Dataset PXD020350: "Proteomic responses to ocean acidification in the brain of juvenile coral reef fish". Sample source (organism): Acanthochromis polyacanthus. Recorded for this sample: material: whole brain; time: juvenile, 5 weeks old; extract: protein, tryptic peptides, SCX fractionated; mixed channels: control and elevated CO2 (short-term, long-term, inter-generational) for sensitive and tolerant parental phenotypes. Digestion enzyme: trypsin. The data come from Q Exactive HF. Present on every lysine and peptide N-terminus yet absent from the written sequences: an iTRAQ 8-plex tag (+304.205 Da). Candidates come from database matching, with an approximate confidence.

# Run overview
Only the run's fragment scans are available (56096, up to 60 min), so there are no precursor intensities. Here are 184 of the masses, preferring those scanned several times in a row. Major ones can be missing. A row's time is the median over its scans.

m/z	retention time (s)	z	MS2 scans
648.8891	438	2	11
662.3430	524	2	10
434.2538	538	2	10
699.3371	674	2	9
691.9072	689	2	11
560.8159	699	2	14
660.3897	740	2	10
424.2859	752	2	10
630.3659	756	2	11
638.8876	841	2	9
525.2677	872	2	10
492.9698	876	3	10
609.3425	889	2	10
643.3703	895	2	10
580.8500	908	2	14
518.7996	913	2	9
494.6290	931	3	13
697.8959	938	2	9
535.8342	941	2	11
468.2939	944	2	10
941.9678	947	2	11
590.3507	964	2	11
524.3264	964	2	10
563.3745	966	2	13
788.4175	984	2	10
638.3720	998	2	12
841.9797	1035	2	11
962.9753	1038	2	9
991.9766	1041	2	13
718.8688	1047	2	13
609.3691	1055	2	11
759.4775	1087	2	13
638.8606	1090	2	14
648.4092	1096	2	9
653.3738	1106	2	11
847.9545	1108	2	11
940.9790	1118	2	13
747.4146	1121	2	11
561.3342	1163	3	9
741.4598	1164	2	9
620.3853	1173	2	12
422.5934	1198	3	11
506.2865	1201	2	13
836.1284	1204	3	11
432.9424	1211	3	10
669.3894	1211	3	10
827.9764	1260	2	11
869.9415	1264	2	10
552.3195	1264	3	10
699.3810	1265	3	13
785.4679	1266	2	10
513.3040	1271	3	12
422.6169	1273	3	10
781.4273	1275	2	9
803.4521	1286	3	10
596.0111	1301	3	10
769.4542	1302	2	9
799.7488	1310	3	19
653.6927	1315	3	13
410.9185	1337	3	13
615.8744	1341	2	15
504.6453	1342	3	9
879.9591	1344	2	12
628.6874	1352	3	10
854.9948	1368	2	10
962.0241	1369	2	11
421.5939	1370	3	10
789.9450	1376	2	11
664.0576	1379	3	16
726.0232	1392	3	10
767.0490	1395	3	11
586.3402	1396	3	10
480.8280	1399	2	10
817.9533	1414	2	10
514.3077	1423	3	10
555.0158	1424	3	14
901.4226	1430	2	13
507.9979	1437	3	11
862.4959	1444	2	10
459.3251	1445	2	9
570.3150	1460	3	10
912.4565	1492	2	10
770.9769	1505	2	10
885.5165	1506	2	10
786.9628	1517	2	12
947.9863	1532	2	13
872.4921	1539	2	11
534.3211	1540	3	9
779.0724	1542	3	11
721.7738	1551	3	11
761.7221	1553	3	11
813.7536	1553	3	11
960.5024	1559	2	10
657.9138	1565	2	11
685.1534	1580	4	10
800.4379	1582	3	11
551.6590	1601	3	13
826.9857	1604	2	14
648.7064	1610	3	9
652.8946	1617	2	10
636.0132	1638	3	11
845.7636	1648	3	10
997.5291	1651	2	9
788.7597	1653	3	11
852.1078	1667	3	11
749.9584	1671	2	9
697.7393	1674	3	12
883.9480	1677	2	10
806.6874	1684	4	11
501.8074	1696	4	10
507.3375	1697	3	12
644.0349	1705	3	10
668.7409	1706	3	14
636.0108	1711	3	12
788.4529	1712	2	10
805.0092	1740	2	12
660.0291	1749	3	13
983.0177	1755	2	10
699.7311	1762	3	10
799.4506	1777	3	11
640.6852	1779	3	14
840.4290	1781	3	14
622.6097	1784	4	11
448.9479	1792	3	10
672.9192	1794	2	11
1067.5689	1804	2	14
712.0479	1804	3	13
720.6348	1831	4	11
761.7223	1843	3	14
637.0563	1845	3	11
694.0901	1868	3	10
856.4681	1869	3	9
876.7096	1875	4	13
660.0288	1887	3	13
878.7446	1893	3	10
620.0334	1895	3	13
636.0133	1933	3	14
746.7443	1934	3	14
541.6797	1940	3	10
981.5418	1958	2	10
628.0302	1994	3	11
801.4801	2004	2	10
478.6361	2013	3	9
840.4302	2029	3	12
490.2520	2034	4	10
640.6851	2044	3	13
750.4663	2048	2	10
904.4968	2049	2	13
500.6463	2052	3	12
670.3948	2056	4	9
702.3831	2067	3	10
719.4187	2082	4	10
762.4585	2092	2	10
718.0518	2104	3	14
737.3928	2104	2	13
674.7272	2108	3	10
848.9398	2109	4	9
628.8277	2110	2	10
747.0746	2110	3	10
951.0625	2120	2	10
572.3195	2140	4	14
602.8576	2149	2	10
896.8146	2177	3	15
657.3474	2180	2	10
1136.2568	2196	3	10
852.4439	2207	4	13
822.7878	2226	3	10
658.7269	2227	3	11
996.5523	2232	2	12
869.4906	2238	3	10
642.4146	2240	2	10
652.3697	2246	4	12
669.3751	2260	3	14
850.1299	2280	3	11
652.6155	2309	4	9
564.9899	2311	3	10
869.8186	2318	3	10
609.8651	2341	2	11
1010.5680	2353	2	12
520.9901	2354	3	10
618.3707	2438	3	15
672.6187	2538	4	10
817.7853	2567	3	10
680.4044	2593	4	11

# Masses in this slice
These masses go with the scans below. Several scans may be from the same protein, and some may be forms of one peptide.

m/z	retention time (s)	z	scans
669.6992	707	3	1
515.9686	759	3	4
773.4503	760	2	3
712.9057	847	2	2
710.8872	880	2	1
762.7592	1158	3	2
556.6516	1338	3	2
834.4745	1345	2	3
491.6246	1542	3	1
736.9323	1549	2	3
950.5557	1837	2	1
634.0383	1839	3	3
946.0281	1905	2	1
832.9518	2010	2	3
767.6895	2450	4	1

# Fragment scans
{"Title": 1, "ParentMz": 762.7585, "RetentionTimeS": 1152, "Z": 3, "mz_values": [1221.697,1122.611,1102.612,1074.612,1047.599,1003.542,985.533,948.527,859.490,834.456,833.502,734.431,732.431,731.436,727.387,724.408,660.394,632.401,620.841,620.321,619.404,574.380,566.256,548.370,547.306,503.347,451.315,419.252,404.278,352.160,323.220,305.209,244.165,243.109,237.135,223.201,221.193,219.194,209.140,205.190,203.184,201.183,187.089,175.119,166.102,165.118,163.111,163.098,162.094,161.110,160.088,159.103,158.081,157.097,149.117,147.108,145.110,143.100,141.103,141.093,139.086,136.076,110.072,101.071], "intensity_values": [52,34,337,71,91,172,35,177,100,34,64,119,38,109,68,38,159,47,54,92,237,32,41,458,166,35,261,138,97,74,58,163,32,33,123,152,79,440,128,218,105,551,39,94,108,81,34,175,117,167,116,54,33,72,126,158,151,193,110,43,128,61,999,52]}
Annotated peaks: imm. Q 101.071 | imm. H 110.072 | GV internal 157.097 | VH-CO internal 209.140 | VH internal 237.135 | whole tag 305.209 | HVD internal 352.160 | b1 419.252 | y1 451.315 | b2 547.306 | y2 548.370 | y3 619.404 | a3 632.401 | b3 660.394 | b11²⁺ 727.387 | b4 731.436 | y4 734.431 | y5 833.502 | b5 859.490 | y6 948.527 | b7-H2O 985.533 | b7 1003.542 | y7 1047.599 | a8 1074.612 | b8 1102.612
Best hit: NQIAQSGVHVDVDAPK (99%)
Source protein: Keratin 18a, tandem duplicate 1 (A0A3Q1G7P9) (or a close relative)

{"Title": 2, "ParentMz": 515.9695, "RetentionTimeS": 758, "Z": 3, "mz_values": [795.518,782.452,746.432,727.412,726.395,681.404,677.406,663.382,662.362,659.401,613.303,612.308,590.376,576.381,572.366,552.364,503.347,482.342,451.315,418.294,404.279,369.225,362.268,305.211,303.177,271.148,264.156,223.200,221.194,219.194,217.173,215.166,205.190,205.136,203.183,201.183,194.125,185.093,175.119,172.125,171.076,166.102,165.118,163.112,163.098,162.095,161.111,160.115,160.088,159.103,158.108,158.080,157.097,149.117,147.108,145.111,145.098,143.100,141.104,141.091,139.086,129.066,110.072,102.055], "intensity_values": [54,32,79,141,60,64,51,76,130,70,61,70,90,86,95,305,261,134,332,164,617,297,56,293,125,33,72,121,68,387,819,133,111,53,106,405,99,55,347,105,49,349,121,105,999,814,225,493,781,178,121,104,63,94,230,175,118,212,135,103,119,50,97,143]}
Annotated peaks: imm. E 102.055 | whole tag 305.211 | b1 404.279 | y1 451.315 | b2 503.347 | y2 552.364 | b3-H2O 572.366 | b3 590.376 | b4-H2O 659.401 | b4 677.406 | y3 681.404 | b5-H2O 746.432 | y4 782.452
Best hit: VVSSSTETK (99%)
Source protein: Keratin 18a, tandem duplicate 1 (A0A3Q1G7P9) (or a close relative)

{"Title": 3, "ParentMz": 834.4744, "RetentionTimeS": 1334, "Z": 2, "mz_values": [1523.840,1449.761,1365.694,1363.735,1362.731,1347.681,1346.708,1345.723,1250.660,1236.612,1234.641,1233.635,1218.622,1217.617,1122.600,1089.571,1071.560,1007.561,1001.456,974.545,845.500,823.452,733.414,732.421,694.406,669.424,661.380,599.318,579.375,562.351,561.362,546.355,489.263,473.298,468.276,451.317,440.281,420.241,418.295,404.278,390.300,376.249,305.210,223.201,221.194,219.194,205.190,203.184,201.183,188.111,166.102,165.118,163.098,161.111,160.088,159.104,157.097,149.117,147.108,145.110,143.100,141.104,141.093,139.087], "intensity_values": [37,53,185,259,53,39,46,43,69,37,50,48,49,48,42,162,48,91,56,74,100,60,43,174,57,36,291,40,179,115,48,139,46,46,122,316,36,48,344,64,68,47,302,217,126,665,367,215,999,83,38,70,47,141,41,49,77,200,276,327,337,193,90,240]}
Annotated peaks: whole tag 305.210 | a1 390.300 | b1 418.295 | y1 451.317 | b2 546.355 | y2-H2O 561.362 | y2-NH3 562.351 | y2 579.375 | b3 661.380 | y3 694.406 | b4 732.421 | y4 823.452 | b5 845.500 | b6 974.545 | y6 1007.561 | b7-H2O 1071.560 | b7 1089.571 | y7 1122.600 | b8 1217.617 | b8+i 1218.622 | y8-NH3 1233.635 | y8-NH3+i 1234.641 | y8 1250.660
Best hit: LQDALEDQK (99%)
Source protein: Keratin 18a, tandem duplicate 1 (A0A3Q1G7P9) (or a close relative)

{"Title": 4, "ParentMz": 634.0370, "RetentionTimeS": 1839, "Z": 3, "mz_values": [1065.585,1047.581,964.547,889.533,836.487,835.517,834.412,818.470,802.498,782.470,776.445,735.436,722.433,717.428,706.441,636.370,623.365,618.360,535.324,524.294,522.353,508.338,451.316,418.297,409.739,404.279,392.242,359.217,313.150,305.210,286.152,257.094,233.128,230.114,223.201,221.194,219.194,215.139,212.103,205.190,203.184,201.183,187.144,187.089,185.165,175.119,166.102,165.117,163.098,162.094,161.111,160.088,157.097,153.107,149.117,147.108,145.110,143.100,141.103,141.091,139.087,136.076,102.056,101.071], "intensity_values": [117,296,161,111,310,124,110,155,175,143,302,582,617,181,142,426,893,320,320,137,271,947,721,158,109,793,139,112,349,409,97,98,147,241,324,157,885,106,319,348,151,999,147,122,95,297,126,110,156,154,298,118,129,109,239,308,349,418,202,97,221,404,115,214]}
Annotated peaks: imm. Q 101.071 | whole tag 305.210 | b1 404.279 | y1 451.316 | y2 508.338 | y7-NH3²⁺ 524.294 | b2 535.324 | b3-H2O 618.360 | y3 623.365 | b3 636.370 | b4-H2O 717.428 | y4 722.433 | b4 735.436 | b5-H2O 818.470 | y5 835.517 | b5 836.487 | b6 964.547 | b7-H2O 1047.581 | b7 1065.585
Best hit: VMTVTQTLVDGK (99%)
Source protein: Keratin 18a, tandem duplicate 1 (A0A3Q1G7P9) (or a close relative)

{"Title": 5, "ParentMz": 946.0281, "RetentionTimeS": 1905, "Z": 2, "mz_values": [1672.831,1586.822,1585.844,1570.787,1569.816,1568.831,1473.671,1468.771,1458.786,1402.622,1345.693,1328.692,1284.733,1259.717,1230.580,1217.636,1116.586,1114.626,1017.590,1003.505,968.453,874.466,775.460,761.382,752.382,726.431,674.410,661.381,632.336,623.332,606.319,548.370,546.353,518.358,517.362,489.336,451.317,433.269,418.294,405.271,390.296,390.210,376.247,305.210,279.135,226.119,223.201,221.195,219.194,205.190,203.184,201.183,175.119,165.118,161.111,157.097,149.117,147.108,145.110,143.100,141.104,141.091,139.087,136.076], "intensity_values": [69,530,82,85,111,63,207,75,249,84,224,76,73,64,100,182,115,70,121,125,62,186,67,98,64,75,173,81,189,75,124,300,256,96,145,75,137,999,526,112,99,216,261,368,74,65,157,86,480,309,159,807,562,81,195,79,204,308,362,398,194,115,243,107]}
Annotated peaks: y1 175.119 | whole tag 305.210 | y3 390.210 | a1 405.271 | b1 433.269 | a2 518.358 | b2 546.353 | y5 632.336 | b3 674.410 | y6 761.382 | b4 775.460 | y7 874.466 | y8 1003.505 | b6 1017.590 | y9 1116.586 | y10 1217.636 | b8 1259.717 | y11 1345.693 | y12 1458.786
Best hit: QIQTLEIELESQR (99%)
Source protein: Keratin 18a, tandem duplicate 1 (A0A3Q1G7P9) (or a close relative)
Probably mixed in: IAGDYVSEEVWYR (2+, m/z 945.98): b2 489.336 | y4 623.332 | b4 661.381 | y7 968.453 | y9 1230.580 | y11 1402.622 | y12 1473.671

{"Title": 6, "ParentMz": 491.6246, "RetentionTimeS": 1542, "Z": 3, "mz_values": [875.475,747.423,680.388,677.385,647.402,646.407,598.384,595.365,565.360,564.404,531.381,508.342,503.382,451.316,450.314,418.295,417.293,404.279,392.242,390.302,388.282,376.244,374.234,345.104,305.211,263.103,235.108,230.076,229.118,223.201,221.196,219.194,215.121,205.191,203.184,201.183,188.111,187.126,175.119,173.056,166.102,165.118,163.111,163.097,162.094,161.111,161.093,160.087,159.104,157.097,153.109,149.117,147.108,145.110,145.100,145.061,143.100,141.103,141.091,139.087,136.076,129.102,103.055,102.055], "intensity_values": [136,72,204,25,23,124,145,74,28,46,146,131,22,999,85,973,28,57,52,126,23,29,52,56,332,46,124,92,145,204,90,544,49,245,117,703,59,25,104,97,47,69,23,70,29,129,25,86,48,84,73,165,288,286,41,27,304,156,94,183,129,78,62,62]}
Annotated peaks: DGG internal 230.076 | whole tag 305.211 | DGGD internal 345.104 | a1 390.302 | b1 418.295 | y1 451.316 | a2 503.382 | b2 531.381 | y2 598.384 | b3 646.407 | b6 875.475
Best hit: LLDGGDFK (99%)
Source protein: Keratin 18a, tandem duplicate 1 (A0A3Q1G7P9) (or a close relative)

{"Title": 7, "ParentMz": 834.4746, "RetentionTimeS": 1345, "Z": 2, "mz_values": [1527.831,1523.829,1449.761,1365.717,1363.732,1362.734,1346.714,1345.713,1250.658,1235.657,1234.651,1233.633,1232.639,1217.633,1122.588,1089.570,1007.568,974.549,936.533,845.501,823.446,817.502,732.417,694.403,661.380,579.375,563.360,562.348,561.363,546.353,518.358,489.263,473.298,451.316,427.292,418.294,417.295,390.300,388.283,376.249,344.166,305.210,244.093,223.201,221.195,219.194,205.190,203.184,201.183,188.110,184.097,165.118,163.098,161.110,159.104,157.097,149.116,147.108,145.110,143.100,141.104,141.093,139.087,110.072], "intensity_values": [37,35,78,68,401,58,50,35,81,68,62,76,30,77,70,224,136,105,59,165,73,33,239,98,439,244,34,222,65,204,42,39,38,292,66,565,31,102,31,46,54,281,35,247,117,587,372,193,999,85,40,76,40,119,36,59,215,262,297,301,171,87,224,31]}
Same precursor as scan 3 and at about the same time. Shared peaks include that scan's b8, y1, y2, y3, y4, y6, y7 and y8.
Annotated peaks: whole tag 305.210 | a1 390.300 | b1 418.294 | y1 451.316 | a2 518.358 | b2 546.353 | y2-H2O 561.363 | y2-NH3 562.348 | y2 579.375 | b3 661.380 | y3 694.403 | b4 732.417 | a5 817.502 | y4 823.446 | b5 845.501 | y5 936.533 | b6 974.549 | y6 1007.568 | b7 1089.570 | y7 1122.588 | b8 1217.633 | y8-H2O 1232.639 | y8-NH3 1233.633 | y8 1250.658
Best hit: LQDALEDQK (99%)
Source protein: Keratin 18a, tandem duplicate 1 (A0A3Q1G7P9) (or a close relative)

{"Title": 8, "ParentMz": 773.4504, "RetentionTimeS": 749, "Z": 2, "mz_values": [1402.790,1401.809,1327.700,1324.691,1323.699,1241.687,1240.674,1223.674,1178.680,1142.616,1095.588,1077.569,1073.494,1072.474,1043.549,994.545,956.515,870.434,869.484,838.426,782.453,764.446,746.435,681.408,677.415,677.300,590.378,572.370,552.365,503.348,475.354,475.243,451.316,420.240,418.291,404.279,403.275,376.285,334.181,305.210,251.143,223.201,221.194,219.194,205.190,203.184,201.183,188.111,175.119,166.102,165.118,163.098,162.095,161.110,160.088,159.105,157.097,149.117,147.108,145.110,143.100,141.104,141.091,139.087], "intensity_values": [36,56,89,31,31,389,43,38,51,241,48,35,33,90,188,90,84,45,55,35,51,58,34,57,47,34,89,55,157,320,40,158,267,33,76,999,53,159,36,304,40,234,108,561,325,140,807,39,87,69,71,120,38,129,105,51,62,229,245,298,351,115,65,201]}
Same neutral mass as scan 2, at another charge and at about the same time. The peaks in common include scan 2's b1, b2, b3, b4, y1, y2, y3 and y4.
Annotated peaks: whole tag 305.210 | a1 376.285 | b1 404.279 | y1 451.316 | a2 475.354 | b2 503.348 | y2 552.365 | b3-H2O 572.370 | b3 590.378 | b4 677.415 | y3 681.408 | b5-H2O 746.435 | b5 764.446 | y4 782.453 | y5 869.484 | y6 956.515 | y7 1043.549 | b8-H2O 1077.569 | b8 1095.588 | y8 1142.616
Best hit: VVSSSTETK (99%)
Source protein: Keratin 18a, tandem duplicate 1 (A0A3Q1G7P9) (or a close relative)

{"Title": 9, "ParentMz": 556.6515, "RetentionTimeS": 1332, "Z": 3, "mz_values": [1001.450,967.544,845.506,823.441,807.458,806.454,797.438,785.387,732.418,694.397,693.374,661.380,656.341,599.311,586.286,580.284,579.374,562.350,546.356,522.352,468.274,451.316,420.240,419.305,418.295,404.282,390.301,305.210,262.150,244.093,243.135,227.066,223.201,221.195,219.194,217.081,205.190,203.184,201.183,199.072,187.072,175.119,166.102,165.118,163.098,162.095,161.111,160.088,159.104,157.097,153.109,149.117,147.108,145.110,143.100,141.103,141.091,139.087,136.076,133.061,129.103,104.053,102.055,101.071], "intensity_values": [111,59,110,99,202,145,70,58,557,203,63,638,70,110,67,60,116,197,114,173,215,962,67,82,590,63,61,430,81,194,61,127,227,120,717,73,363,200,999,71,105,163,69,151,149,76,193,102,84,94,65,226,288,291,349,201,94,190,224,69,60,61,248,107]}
Same neutral mass as scan 3, at another charge and at about the same time. Shared peaks include scan 3's b2, b3, b4, b5, y1, y2, y3 and y4.
Annotated peaks: imm. Q 101.071 | imm. E 102.055 | whole tag 305.210 | a1 390.301 | b1 418.295 | y1 451.316 | b2 546.356 | y2-NH3 562.350 | y2 579.374 | b3 661.380 | y3 694.397 | b4 732.418 | y4 823.441 | b5 845.506
Best hit: LQDALEDQK (99%)
Source protein: Keratin 18a, tandem duplicate 1 (A0A3Q1G7P9) (or a close relative)

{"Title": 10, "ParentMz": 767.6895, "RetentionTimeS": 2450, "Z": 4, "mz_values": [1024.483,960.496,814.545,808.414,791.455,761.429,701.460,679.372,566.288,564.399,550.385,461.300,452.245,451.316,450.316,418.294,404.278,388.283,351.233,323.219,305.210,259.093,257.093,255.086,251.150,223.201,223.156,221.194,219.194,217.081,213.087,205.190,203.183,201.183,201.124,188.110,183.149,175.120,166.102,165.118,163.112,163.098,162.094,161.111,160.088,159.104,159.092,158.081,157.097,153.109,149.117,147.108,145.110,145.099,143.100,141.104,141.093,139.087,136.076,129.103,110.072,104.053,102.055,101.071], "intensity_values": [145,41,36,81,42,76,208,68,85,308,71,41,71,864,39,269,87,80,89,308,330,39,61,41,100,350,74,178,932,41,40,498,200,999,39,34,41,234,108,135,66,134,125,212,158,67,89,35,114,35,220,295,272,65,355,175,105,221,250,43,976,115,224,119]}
Annotated peaks: imm. E 102.055 | imm. M 104.053 | imm. H 110.072 | whole tag 305.210 | y3²⁺ 351.233 | y1 451.316 | b1 452.245 | y2 564.399 | b2 566.288 | b3 679.372 | y3 701.460 | b4 808.414 | y4 814.545 | b6-CH4SO 960.496 | b6 1024.483
Best hit: M(ox)NLESEIEALKEELIHLK (99%)
Source protein: Keratin 18a, tandem duplicate 1 (A0A3Q1G7P9) (or a close relative)

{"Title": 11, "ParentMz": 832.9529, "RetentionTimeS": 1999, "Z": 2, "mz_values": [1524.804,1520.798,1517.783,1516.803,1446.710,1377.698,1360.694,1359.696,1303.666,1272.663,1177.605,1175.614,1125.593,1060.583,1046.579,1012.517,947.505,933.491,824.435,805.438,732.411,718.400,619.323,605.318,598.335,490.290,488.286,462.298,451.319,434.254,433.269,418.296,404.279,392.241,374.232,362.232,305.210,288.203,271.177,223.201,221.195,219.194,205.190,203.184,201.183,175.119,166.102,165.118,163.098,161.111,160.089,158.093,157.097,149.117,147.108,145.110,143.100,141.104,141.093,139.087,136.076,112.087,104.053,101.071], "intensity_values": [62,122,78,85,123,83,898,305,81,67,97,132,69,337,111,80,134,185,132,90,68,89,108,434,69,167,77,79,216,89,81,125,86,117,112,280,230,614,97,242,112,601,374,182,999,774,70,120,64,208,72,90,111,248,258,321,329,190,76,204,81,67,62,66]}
Annotated peaks: imm. Q 101.071 | imm. M 104.053 | imm. R-NH3 112.087 | y1-NH3 158.093 | y1 175.119 | y2-NH3 271.177 | y2 288.203 | whole tag 305.210 | b1 362.232 | a2 462.298 | y4 488.286 | b2 490.290 | b3 605.318 | y5 619.323 | b4 718.400 | y6 732.411 | b5 805.438 | p-NH3²⁺ 824.435 | b6 933.491 | y8 947.505 | b7 1046.579 | y9 1060.583 | y10 1175.614 | b8 1177.605 | y11 1303.666 | b10-H2O 1359.696 | b10-NH3 1360.694 | b10 1377.698
Best hit: GQDLSQIMAEIR (99%)
Source protein: Keratin 18a, tandem duplicate 1 (A0A3Q1G7P9) (or a close relative)

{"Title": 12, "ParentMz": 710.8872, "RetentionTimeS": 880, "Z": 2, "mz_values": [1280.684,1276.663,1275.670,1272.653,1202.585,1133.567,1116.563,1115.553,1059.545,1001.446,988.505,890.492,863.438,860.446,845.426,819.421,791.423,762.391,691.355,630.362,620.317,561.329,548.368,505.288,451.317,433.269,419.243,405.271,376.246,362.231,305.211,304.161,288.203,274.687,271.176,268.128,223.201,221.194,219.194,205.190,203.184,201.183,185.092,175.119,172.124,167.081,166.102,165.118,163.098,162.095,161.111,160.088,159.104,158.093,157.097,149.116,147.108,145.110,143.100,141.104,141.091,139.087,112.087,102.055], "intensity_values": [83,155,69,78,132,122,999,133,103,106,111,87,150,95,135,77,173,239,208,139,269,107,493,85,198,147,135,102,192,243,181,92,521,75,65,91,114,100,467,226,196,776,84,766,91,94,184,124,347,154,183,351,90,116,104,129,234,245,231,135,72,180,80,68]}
Annotated peaks: imm. E 102.055 | imm. R-NH3 112.087 | y1-NH3 158.093 | y1 175.119 | y2-NH3 271.176 | y2 288.203 | whole tag 305.211 | b1 362.231 | a2 405.271 | b2 433.269 | b3 561.329 | y5 630.362 | b5 791.423 | y7 860.446 | b6 890.492 | y8 988.505 | y9 1059.545 | b8-H2O 1115.553 | b8-NH3 1116.563 | b8 1133.567
Best hit: GAQTEVNELR (99%)
Source protein: Keratin 18a, tandem duplicate 1 (A0A3Q1G7P9) (or a close relative)
Probably mixed in: AEDAATPSTSNETPK (3+, m/z 709.70): y1 451.317 | b2 505.288 | y2 548.368 | b3 620.317 | b4 691.355 | b5 762.391 | b6 863.438

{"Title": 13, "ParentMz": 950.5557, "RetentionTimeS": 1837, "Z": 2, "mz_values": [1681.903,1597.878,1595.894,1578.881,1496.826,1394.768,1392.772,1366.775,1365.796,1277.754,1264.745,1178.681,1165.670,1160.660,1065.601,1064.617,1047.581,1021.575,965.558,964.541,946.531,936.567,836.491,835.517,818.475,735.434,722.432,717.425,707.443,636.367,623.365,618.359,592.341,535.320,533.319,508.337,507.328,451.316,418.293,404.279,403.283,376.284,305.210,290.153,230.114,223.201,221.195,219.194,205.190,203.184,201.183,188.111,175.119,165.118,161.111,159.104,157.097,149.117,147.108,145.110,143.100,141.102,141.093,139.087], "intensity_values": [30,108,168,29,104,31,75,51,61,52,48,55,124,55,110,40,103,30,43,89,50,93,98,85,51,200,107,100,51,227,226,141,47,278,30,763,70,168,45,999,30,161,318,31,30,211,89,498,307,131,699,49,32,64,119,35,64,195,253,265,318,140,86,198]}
The same neutral mass as scan 4, in a different charge state and at about the same time. Shared peaks include that scan's b5, b6, b7, y1, y2, y3, y4 and y5.
Annotated peaks: TQ internal 230.114 | whole tag 305.210 | a1 376.284 | b1 404.279 | y1 451.316 | a2 507.328 | y2 508.337 | b2 535.320 | b3-H2O 618.359 | y3 623.365 | b3 636.367 | a4 707.443 | b4-H2O 717.425 | y4 722.432 | b4 735.434 | b5-H2O 818.475 | y5 835.517 | b5 836.491 | y6 936.567 | b6-H2O 946.531 | b6 964.541 | b7-H2O 1047.581 | y7 1064.617 | b7 1065.601 | b8-H2O 1160.660 | y8 1165.670 | b8 1178.681 | y9 1264.745 | b9 1277.754 | y10 1365.796 | b10 1392.772 | y11 1496.826
Best hit: VMTVTQTLVDGK (99%)
Source protein: Keratin 18a, tandem duplicate 1 (A0A3Q1G7P9) (or a close relative)

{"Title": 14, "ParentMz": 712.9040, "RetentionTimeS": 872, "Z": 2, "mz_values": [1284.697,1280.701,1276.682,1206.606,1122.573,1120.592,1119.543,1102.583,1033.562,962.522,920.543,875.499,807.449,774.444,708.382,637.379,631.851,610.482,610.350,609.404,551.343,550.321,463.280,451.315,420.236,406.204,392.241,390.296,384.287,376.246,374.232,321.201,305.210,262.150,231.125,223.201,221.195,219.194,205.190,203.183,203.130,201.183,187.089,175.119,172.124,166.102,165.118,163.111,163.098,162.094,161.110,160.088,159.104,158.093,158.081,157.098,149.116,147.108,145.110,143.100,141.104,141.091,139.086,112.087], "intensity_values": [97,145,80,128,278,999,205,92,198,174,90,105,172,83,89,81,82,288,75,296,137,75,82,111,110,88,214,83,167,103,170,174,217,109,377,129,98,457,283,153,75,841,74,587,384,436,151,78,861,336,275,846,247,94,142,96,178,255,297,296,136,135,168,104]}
Annotated peaks: imm. R-NH3 112.087 | y1-NH3 158.093 | y1 175.119 | y2 262.150 | whole tag 305.210 | b1 392.241 | y4 406.204 | b2 463.280 | b3 550.321 | b5 708.382 | y8 774.444 | b6 807.449 | y9 875.499 | b7 920.543 | y10 962.522 | y11 1033.562
Best hit: SASTGVIVGSSR (99%)
Source protein: Myotubularin related protein 7b (A0A3Q1FL73)

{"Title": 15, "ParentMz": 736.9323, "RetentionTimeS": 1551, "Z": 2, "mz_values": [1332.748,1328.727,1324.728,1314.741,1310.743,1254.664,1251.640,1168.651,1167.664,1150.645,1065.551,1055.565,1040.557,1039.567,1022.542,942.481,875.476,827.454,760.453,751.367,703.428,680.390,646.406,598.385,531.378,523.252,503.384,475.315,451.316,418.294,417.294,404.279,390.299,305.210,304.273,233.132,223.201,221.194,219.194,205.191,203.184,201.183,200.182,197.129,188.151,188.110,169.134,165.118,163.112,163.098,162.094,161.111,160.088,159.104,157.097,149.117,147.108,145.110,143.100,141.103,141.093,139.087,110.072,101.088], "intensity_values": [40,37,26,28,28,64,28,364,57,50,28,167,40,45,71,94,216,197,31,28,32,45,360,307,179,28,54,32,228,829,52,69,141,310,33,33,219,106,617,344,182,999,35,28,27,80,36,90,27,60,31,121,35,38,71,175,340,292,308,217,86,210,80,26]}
The same neutral mass as scan 6, at another charge and at about the same time. Recurring here: that scan's b1, b2, b3, b6, y1 and y2.
Annotated peaks: whole tag 305.210 | a1 390.299 | b1 418.294 | y1 451.316 | a2 503.384 | b2 531.378 | y2 598.385 | b3 646.406 | b4 703.428 | b5 760.453 | y5 827.454 | b6 875.476 | y6 942.481 | b7 1022.542 | y7 1055.565
Best hit: LLDGGDFK (99%)
Source protein: Keratin 18a, tandem duplicate 1 (A0A3Q1G7P9) (or a close relative)

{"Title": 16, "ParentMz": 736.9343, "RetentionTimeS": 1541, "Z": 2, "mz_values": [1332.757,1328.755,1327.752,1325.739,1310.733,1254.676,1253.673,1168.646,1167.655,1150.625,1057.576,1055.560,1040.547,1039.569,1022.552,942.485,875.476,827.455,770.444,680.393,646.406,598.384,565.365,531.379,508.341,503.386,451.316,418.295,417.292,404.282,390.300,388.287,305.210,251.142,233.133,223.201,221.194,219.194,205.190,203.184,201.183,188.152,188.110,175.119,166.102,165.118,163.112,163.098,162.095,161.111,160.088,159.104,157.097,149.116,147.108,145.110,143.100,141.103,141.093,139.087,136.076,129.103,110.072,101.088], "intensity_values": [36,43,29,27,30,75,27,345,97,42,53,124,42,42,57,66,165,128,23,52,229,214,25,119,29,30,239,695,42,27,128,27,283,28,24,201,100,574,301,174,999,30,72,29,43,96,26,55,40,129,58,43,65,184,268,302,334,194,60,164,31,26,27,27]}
The same neutral mass as scan 6, at another charge and at about the same time. Recurring here: scan 6's b1, b2, b3, b6, y1 and y2.
Annotated peaks: whole tag 305.210 | a1 390.300 | b1 418.295 | y1 451.316 | a2 503.386 | b2 531.379 | y2 598.384 | b3 646.406 | y5 827.455 | b6 875.476 | y6 942.485 | b7 1022.552 | y7 1055.560
Best hit: LLDGGDFK (99%)
Source protein: Keratin 18a, tandem duplicate 1 (A0A3Q1G7P9) (or a close relative)

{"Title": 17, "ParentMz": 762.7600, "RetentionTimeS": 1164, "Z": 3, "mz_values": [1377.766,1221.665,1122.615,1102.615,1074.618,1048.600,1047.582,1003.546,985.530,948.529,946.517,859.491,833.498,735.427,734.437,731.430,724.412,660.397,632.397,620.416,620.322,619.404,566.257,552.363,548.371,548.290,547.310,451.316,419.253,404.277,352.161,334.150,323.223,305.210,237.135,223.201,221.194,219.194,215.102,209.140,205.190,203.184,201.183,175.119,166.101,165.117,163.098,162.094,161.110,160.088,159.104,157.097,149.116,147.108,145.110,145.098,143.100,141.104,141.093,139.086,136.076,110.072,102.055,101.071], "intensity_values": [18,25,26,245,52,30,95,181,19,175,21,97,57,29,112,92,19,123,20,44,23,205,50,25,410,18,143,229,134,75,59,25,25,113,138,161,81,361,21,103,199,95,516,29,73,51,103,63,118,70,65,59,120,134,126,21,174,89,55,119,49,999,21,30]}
Same precursor as scan 1 and at about the same time. Shared peaks include that scan's b8, y1, y2, y3, y4, y5, y6 and y7.
Annotated peaks: imm. Q 101.071 | imm. H 110.072 | GV internal 157.097 | VH-CO internal 209.140 | VD internal 215.102 | VH internal 237.135 | whole tag 305.210 | HVD internal 352.161 | b1 419.253 | y1 451.316 | b2 547.310 | y2 548.371 | y3 619.404 | a3 632.397 | b3 660.397 | b4 731.430 | y4 734.437 | y5 833.498 | b5 859.491 | b6 946.517 | y6 948.529 | b7-H2O 985.530 | b7 1003.546 | y7 1047.582 | a8 1074.618 | b8 1102.615 | b9-H2O 1221.665
Best hit: NQIAQSGVHVDVDAPK (99%)
Source protein: Keratin 18a, tandem duplicate 1 (A0A3Q1G7P9) (or a close relative)

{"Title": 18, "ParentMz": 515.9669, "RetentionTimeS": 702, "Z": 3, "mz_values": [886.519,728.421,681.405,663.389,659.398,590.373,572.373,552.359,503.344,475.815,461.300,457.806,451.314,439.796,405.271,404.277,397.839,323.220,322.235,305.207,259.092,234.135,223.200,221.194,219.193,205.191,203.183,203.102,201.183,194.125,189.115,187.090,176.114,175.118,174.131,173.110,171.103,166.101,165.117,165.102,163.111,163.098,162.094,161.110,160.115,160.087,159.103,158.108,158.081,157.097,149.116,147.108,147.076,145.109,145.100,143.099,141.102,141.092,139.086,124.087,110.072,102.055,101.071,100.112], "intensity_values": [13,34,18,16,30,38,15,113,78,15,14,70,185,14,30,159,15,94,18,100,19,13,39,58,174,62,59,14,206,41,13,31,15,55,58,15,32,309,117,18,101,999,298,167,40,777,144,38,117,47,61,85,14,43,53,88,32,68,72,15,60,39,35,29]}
Same neutral mass as scan 8, in a different charge state. Recurring here: scan 8's b1, b2, b3, y1, y2 and y3.
Annotated peaks: whole tag 305.207 | b1 404.277 | y1 451.314 | b2 503.344 | y2 552.359 | b3 590.373 | b4-H2O 659.398 | y3-H2O 663.389 | y3 681.405
Best hit: VVSSSTETK (90%)
Source protein: Keratin 18a, tandem duplicate 1 (A0A3Q1G7P9) (or a close relative)

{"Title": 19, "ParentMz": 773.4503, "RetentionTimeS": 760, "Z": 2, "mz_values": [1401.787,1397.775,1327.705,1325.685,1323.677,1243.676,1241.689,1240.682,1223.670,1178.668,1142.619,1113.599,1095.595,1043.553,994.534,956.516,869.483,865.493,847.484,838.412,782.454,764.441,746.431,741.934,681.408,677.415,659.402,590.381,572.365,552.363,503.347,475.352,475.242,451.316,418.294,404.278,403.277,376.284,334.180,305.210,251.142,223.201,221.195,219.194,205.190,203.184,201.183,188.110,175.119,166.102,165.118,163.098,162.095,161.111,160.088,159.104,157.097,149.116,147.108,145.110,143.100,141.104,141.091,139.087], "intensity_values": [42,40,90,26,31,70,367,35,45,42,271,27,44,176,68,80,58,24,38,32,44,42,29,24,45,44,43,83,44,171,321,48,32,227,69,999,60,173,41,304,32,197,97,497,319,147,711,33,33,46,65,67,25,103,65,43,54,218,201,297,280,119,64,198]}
Same precursor as scan 8 and at about the same time. The peaks in common include that scan's y1, y2, y3, y4, y5, y6, y7 and y8.
Annotated peaks: whole tag 305.210 | a1 376.284 | b1 404.278 | y1 451.316 | a2 475.352 | b2 503.347 | y2 552.363 | b3-H2O 572.365 | b3 590.381 | b4-H2O 659.402 | b4 677.415 | y3 681.408 | b5-H2O 746.431 | b5 764.441 | y4 782.454 | b6-H2O 847.484 | b6 865.493 | y5 869.483 | y6 956.516 | b7 994.534 | y7 1043.553 | b8 1095.595 | y8 1142.619
Best hit: VVSSSTETK (99%)
Source protein: Keratin 18a, tandem duplicate 1 (A0A3Q1G7P9) (or a close relative)

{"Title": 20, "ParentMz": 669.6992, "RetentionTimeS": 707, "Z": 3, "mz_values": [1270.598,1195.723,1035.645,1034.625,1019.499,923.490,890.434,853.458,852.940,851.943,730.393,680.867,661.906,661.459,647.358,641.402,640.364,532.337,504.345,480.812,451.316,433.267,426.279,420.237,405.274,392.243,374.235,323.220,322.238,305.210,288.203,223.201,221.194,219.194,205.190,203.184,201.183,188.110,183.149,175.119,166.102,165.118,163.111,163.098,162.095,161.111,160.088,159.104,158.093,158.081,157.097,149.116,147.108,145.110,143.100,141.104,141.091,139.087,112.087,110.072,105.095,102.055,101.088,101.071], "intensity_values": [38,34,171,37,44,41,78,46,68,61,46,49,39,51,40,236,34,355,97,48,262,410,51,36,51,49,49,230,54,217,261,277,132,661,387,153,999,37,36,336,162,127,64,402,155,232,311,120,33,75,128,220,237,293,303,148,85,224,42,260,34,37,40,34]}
Annotated peaks: imm. E 102.055 | imm. H 110.072 | imm. R-NH3 112.087 | y1-NH3 158.093 | y1 175.119 | y2 288.203 | b2²⁺ 426.279 | y5 647.358 | b6²⁺ 680.867 | b9-NH3²⁺ 851.943 | y7 890.434 | y8 1019.499 | y10 1270.598
Best hit: KNHENEVMELR (90%)
Source protein: Keratin 18a, tandem duplicate 1 (A0A3Q1G7P9) (or a close relative)

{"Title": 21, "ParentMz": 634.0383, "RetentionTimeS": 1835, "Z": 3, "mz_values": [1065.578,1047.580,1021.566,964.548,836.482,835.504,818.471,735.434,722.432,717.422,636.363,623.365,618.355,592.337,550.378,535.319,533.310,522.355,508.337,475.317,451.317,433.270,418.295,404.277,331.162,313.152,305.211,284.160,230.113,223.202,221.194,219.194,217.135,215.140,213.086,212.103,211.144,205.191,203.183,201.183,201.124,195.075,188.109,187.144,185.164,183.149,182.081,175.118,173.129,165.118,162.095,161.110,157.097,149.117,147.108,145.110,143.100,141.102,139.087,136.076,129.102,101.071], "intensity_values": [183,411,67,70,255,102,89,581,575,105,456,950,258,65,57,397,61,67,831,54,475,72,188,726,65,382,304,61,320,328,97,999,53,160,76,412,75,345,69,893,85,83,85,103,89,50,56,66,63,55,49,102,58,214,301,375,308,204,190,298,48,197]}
The same neutral mass as scan 13, at another charge and at about the same time. The peaks in common include that scan's b5, b6, b7, y1, y2, y3, y4 and y5.
Annotated peaks: imm. Q 101.071 | TV-CO internal 173.129 | TL-CO internal 187.144 | TV internal 201.124 | TQ-H2O internal 212.103 | TL internal 215.140 | TQ internal 230.113 | whole tag 305.211 | TQT-H2O internal 313.152 | TQT internal 331.162 | b1 404.277 | y1 451.317 | y2 508.337 | b2 535.319 | b3-H2O 618.355 | y3 623.365 | b3 636.363 | b4-H2O 717.422 | y4 722.432 | b4 735.434 | b5-H2O 818.471 | y5 835.504 | b5 836.482 | b6 964.548 | b7-H2O 1047.580 | b7 1065.578
Best hit: VMTVTQTLVDGK (99%)
Source protein: Keratin 18a, tandem duplicate 1 (A0A3Q1G7P9) (or a close relative)

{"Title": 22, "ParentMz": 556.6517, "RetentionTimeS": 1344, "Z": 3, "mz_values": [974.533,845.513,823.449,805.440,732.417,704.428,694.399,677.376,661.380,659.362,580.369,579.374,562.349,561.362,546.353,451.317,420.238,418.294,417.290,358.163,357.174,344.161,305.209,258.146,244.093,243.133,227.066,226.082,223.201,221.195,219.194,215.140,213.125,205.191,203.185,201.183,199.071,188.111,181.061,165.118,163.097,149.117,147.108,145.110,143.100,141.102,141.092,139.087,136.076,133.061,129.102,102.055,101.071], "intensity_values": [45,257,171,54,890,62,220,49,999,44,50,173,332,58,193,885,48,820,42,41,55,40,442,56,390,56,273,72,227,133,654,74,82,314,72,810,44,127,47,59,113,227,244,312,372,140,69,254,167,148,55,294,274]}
Same precursor as scan 9 and at about the same time. The peaks in common include that scan's b1, b2, b3, b4, y1, y2, y3 and y4.
Annotated peaks: imm. Q 101.071 | imm. E 102.055 | LE-CO internal 215.140 | LE internal 243.133 | QD internal 244.093 | whole tag 305.209 | b1 418.294 | y1 451.317 | b2 546.353 | y2-H2O 561.362 | y2-NH3 562.349 | y2 579.374 | b3 661.380 | y3-NH3 677.376 | y3 694.399 | b4 732.417 | y4-H2O 805.440 | y4 823.449 | b6 974.533
Best hit: LQDALEDQK (99%)
Source protein: Keratin 18a, tandem duplicate 1 (A0A3Q1G7P9) (or a close relative)

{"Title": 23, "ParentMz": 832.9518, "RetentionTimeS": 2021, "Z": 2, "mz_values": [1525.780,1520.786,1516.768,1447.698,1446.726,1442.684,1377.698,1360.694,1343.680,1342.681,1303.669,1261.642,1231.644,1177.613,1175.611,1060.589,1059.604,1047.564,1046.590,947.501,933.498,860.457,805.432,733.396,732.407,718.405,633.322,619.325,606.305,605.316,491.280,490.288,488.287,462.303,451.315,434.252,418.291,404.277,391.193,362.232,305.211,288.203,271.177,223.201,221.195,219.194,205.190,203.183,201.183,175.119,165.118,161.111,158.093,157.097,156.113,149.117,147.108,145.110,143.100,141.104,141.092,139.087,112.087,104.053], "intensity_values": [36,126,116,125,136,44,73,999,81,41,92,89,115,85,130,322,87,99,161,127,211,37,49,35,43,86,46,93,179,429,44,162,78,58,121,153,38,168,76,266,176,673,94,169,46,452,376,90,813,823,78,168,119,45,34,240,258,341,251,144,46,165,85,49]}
The same precursor as scan 11 and at about the same time. Recurring here: that scan's y2, y4, y5, y6, y8, y9, y10 and y11.
Annotated peaks: imm. M 104.053 | imm. R-NH3 112.087 | y1-NH3 158.093 | y1 175.119 | y2-NH3 271.177 | y2 288.203 | whole tag 305.211 | b1 362.232 | a2 462.303 | y4 488.287 | b2 490.288 | b3 605.316 | y5 619.325 | b4 718.405 | y6 732.407 | b5 805.432 | y7 860.457 | b6 933.498 | y8 947.501 | b7 1046.590 | y9 1060.589 | y10 1175.611 | b8 1177.613 | b9-NH3 1231.644 | y11 1303.669 | b10-NH3 1360.694 | b10 1377.698
Best hit: GQDLSQIMAEIR (99%)
Source protein: Keratin 18a, tandem duplicate 1 (A0A3Q1G7P9) (or a close relative)

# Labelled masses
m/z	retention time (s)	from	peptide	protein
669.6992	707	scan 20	KNHENEVMELR	Keratin 18a, tandem duplicate 1 (A0A3Q1G7P9) (or a close relative)
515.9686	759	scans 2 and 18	VVSSSTETK	Keratin 18a, tandem duplicate 1 (A0A3Q1G7P9) (or a close relative)
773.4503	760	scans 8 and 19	VVSSSTETK	Keratin 18a, tandem duplicate 1 (A0A3Q1G7P9) (or a close relative)
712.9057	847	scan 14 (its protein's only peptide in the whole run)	SASTGVIVGSSR	Myotubularin related protein 7b (A0A3Q1FL73) (rests on one peptide)
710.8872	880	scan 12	GAQTEVNELR	Keratin 18a, tandem duplicate 1 (A0A3Q1G7P9) (or a close relative)
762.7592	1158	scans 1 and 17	NQIAQSGVHVDVDAPK	Keratin 18a, tandem duplicate 1 (A0A3Q1G7P9) (or a close relative)
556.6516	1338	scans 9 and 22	LQDALEDQK	Keratin 18a, tandem duplicate 1 (A0A3Q1G7P9) (or a close relative)
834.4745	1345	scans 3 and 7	LQDALEDQK	Keratin 18a, tandem duplicate 1 (A0A3Q1G7P9) (or a close relative)
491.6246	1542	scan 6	LLDGGDFK	Keratin 18a, tandem duplicate 1 (A0A3Q1G7P9) (or a close relative)
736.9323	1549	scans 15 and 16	LLDGGDFK	Keratin 18a, tandem duplicate 1 (A0A3Q1G7P9) (or a close relative)
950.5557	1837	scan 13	VMTVTQTLVDGK	Keratin 18a, tandem duplicate 1 (A0A3Q1G7P9) (or a close relative)
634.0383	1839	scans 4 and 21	VMTVTQTLVDGK	Keratin 18a, tandem duplicate 1 (A0A3Q1G7P9) (or a close relative)
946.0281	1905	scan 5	QIQTLEIELESQR	Keratin 18a, tandem duplicate 1 (A0A3Q1G7P9) (or a close relative)
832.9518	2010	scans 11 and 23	GQDLSQIMAEIR	Keratin 18a, tandem duplicate 1 (A0A3Q1G7P9) (or a close relative)
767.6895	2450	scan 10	M(ox)NLESEIEALKEELIHLK	Keratin 18a, tandem duplicate 1 (A0A3Q1G7P9) (or a close relative)

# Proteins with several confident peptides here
- Scans 1, 2, 3, 4, 5, 6, 7, 8, 9, 10, 11, 12, 13, 15, 16, 17, 18, 19, 20, 21, 22 and 23: 10 peptides of Keratin 18a, tandem duplicate 1 (A0A3Q1G7P9). These scans cover residues 207-263, 301-310, 312-324, 393-409 and 415-435 of its 437 residues.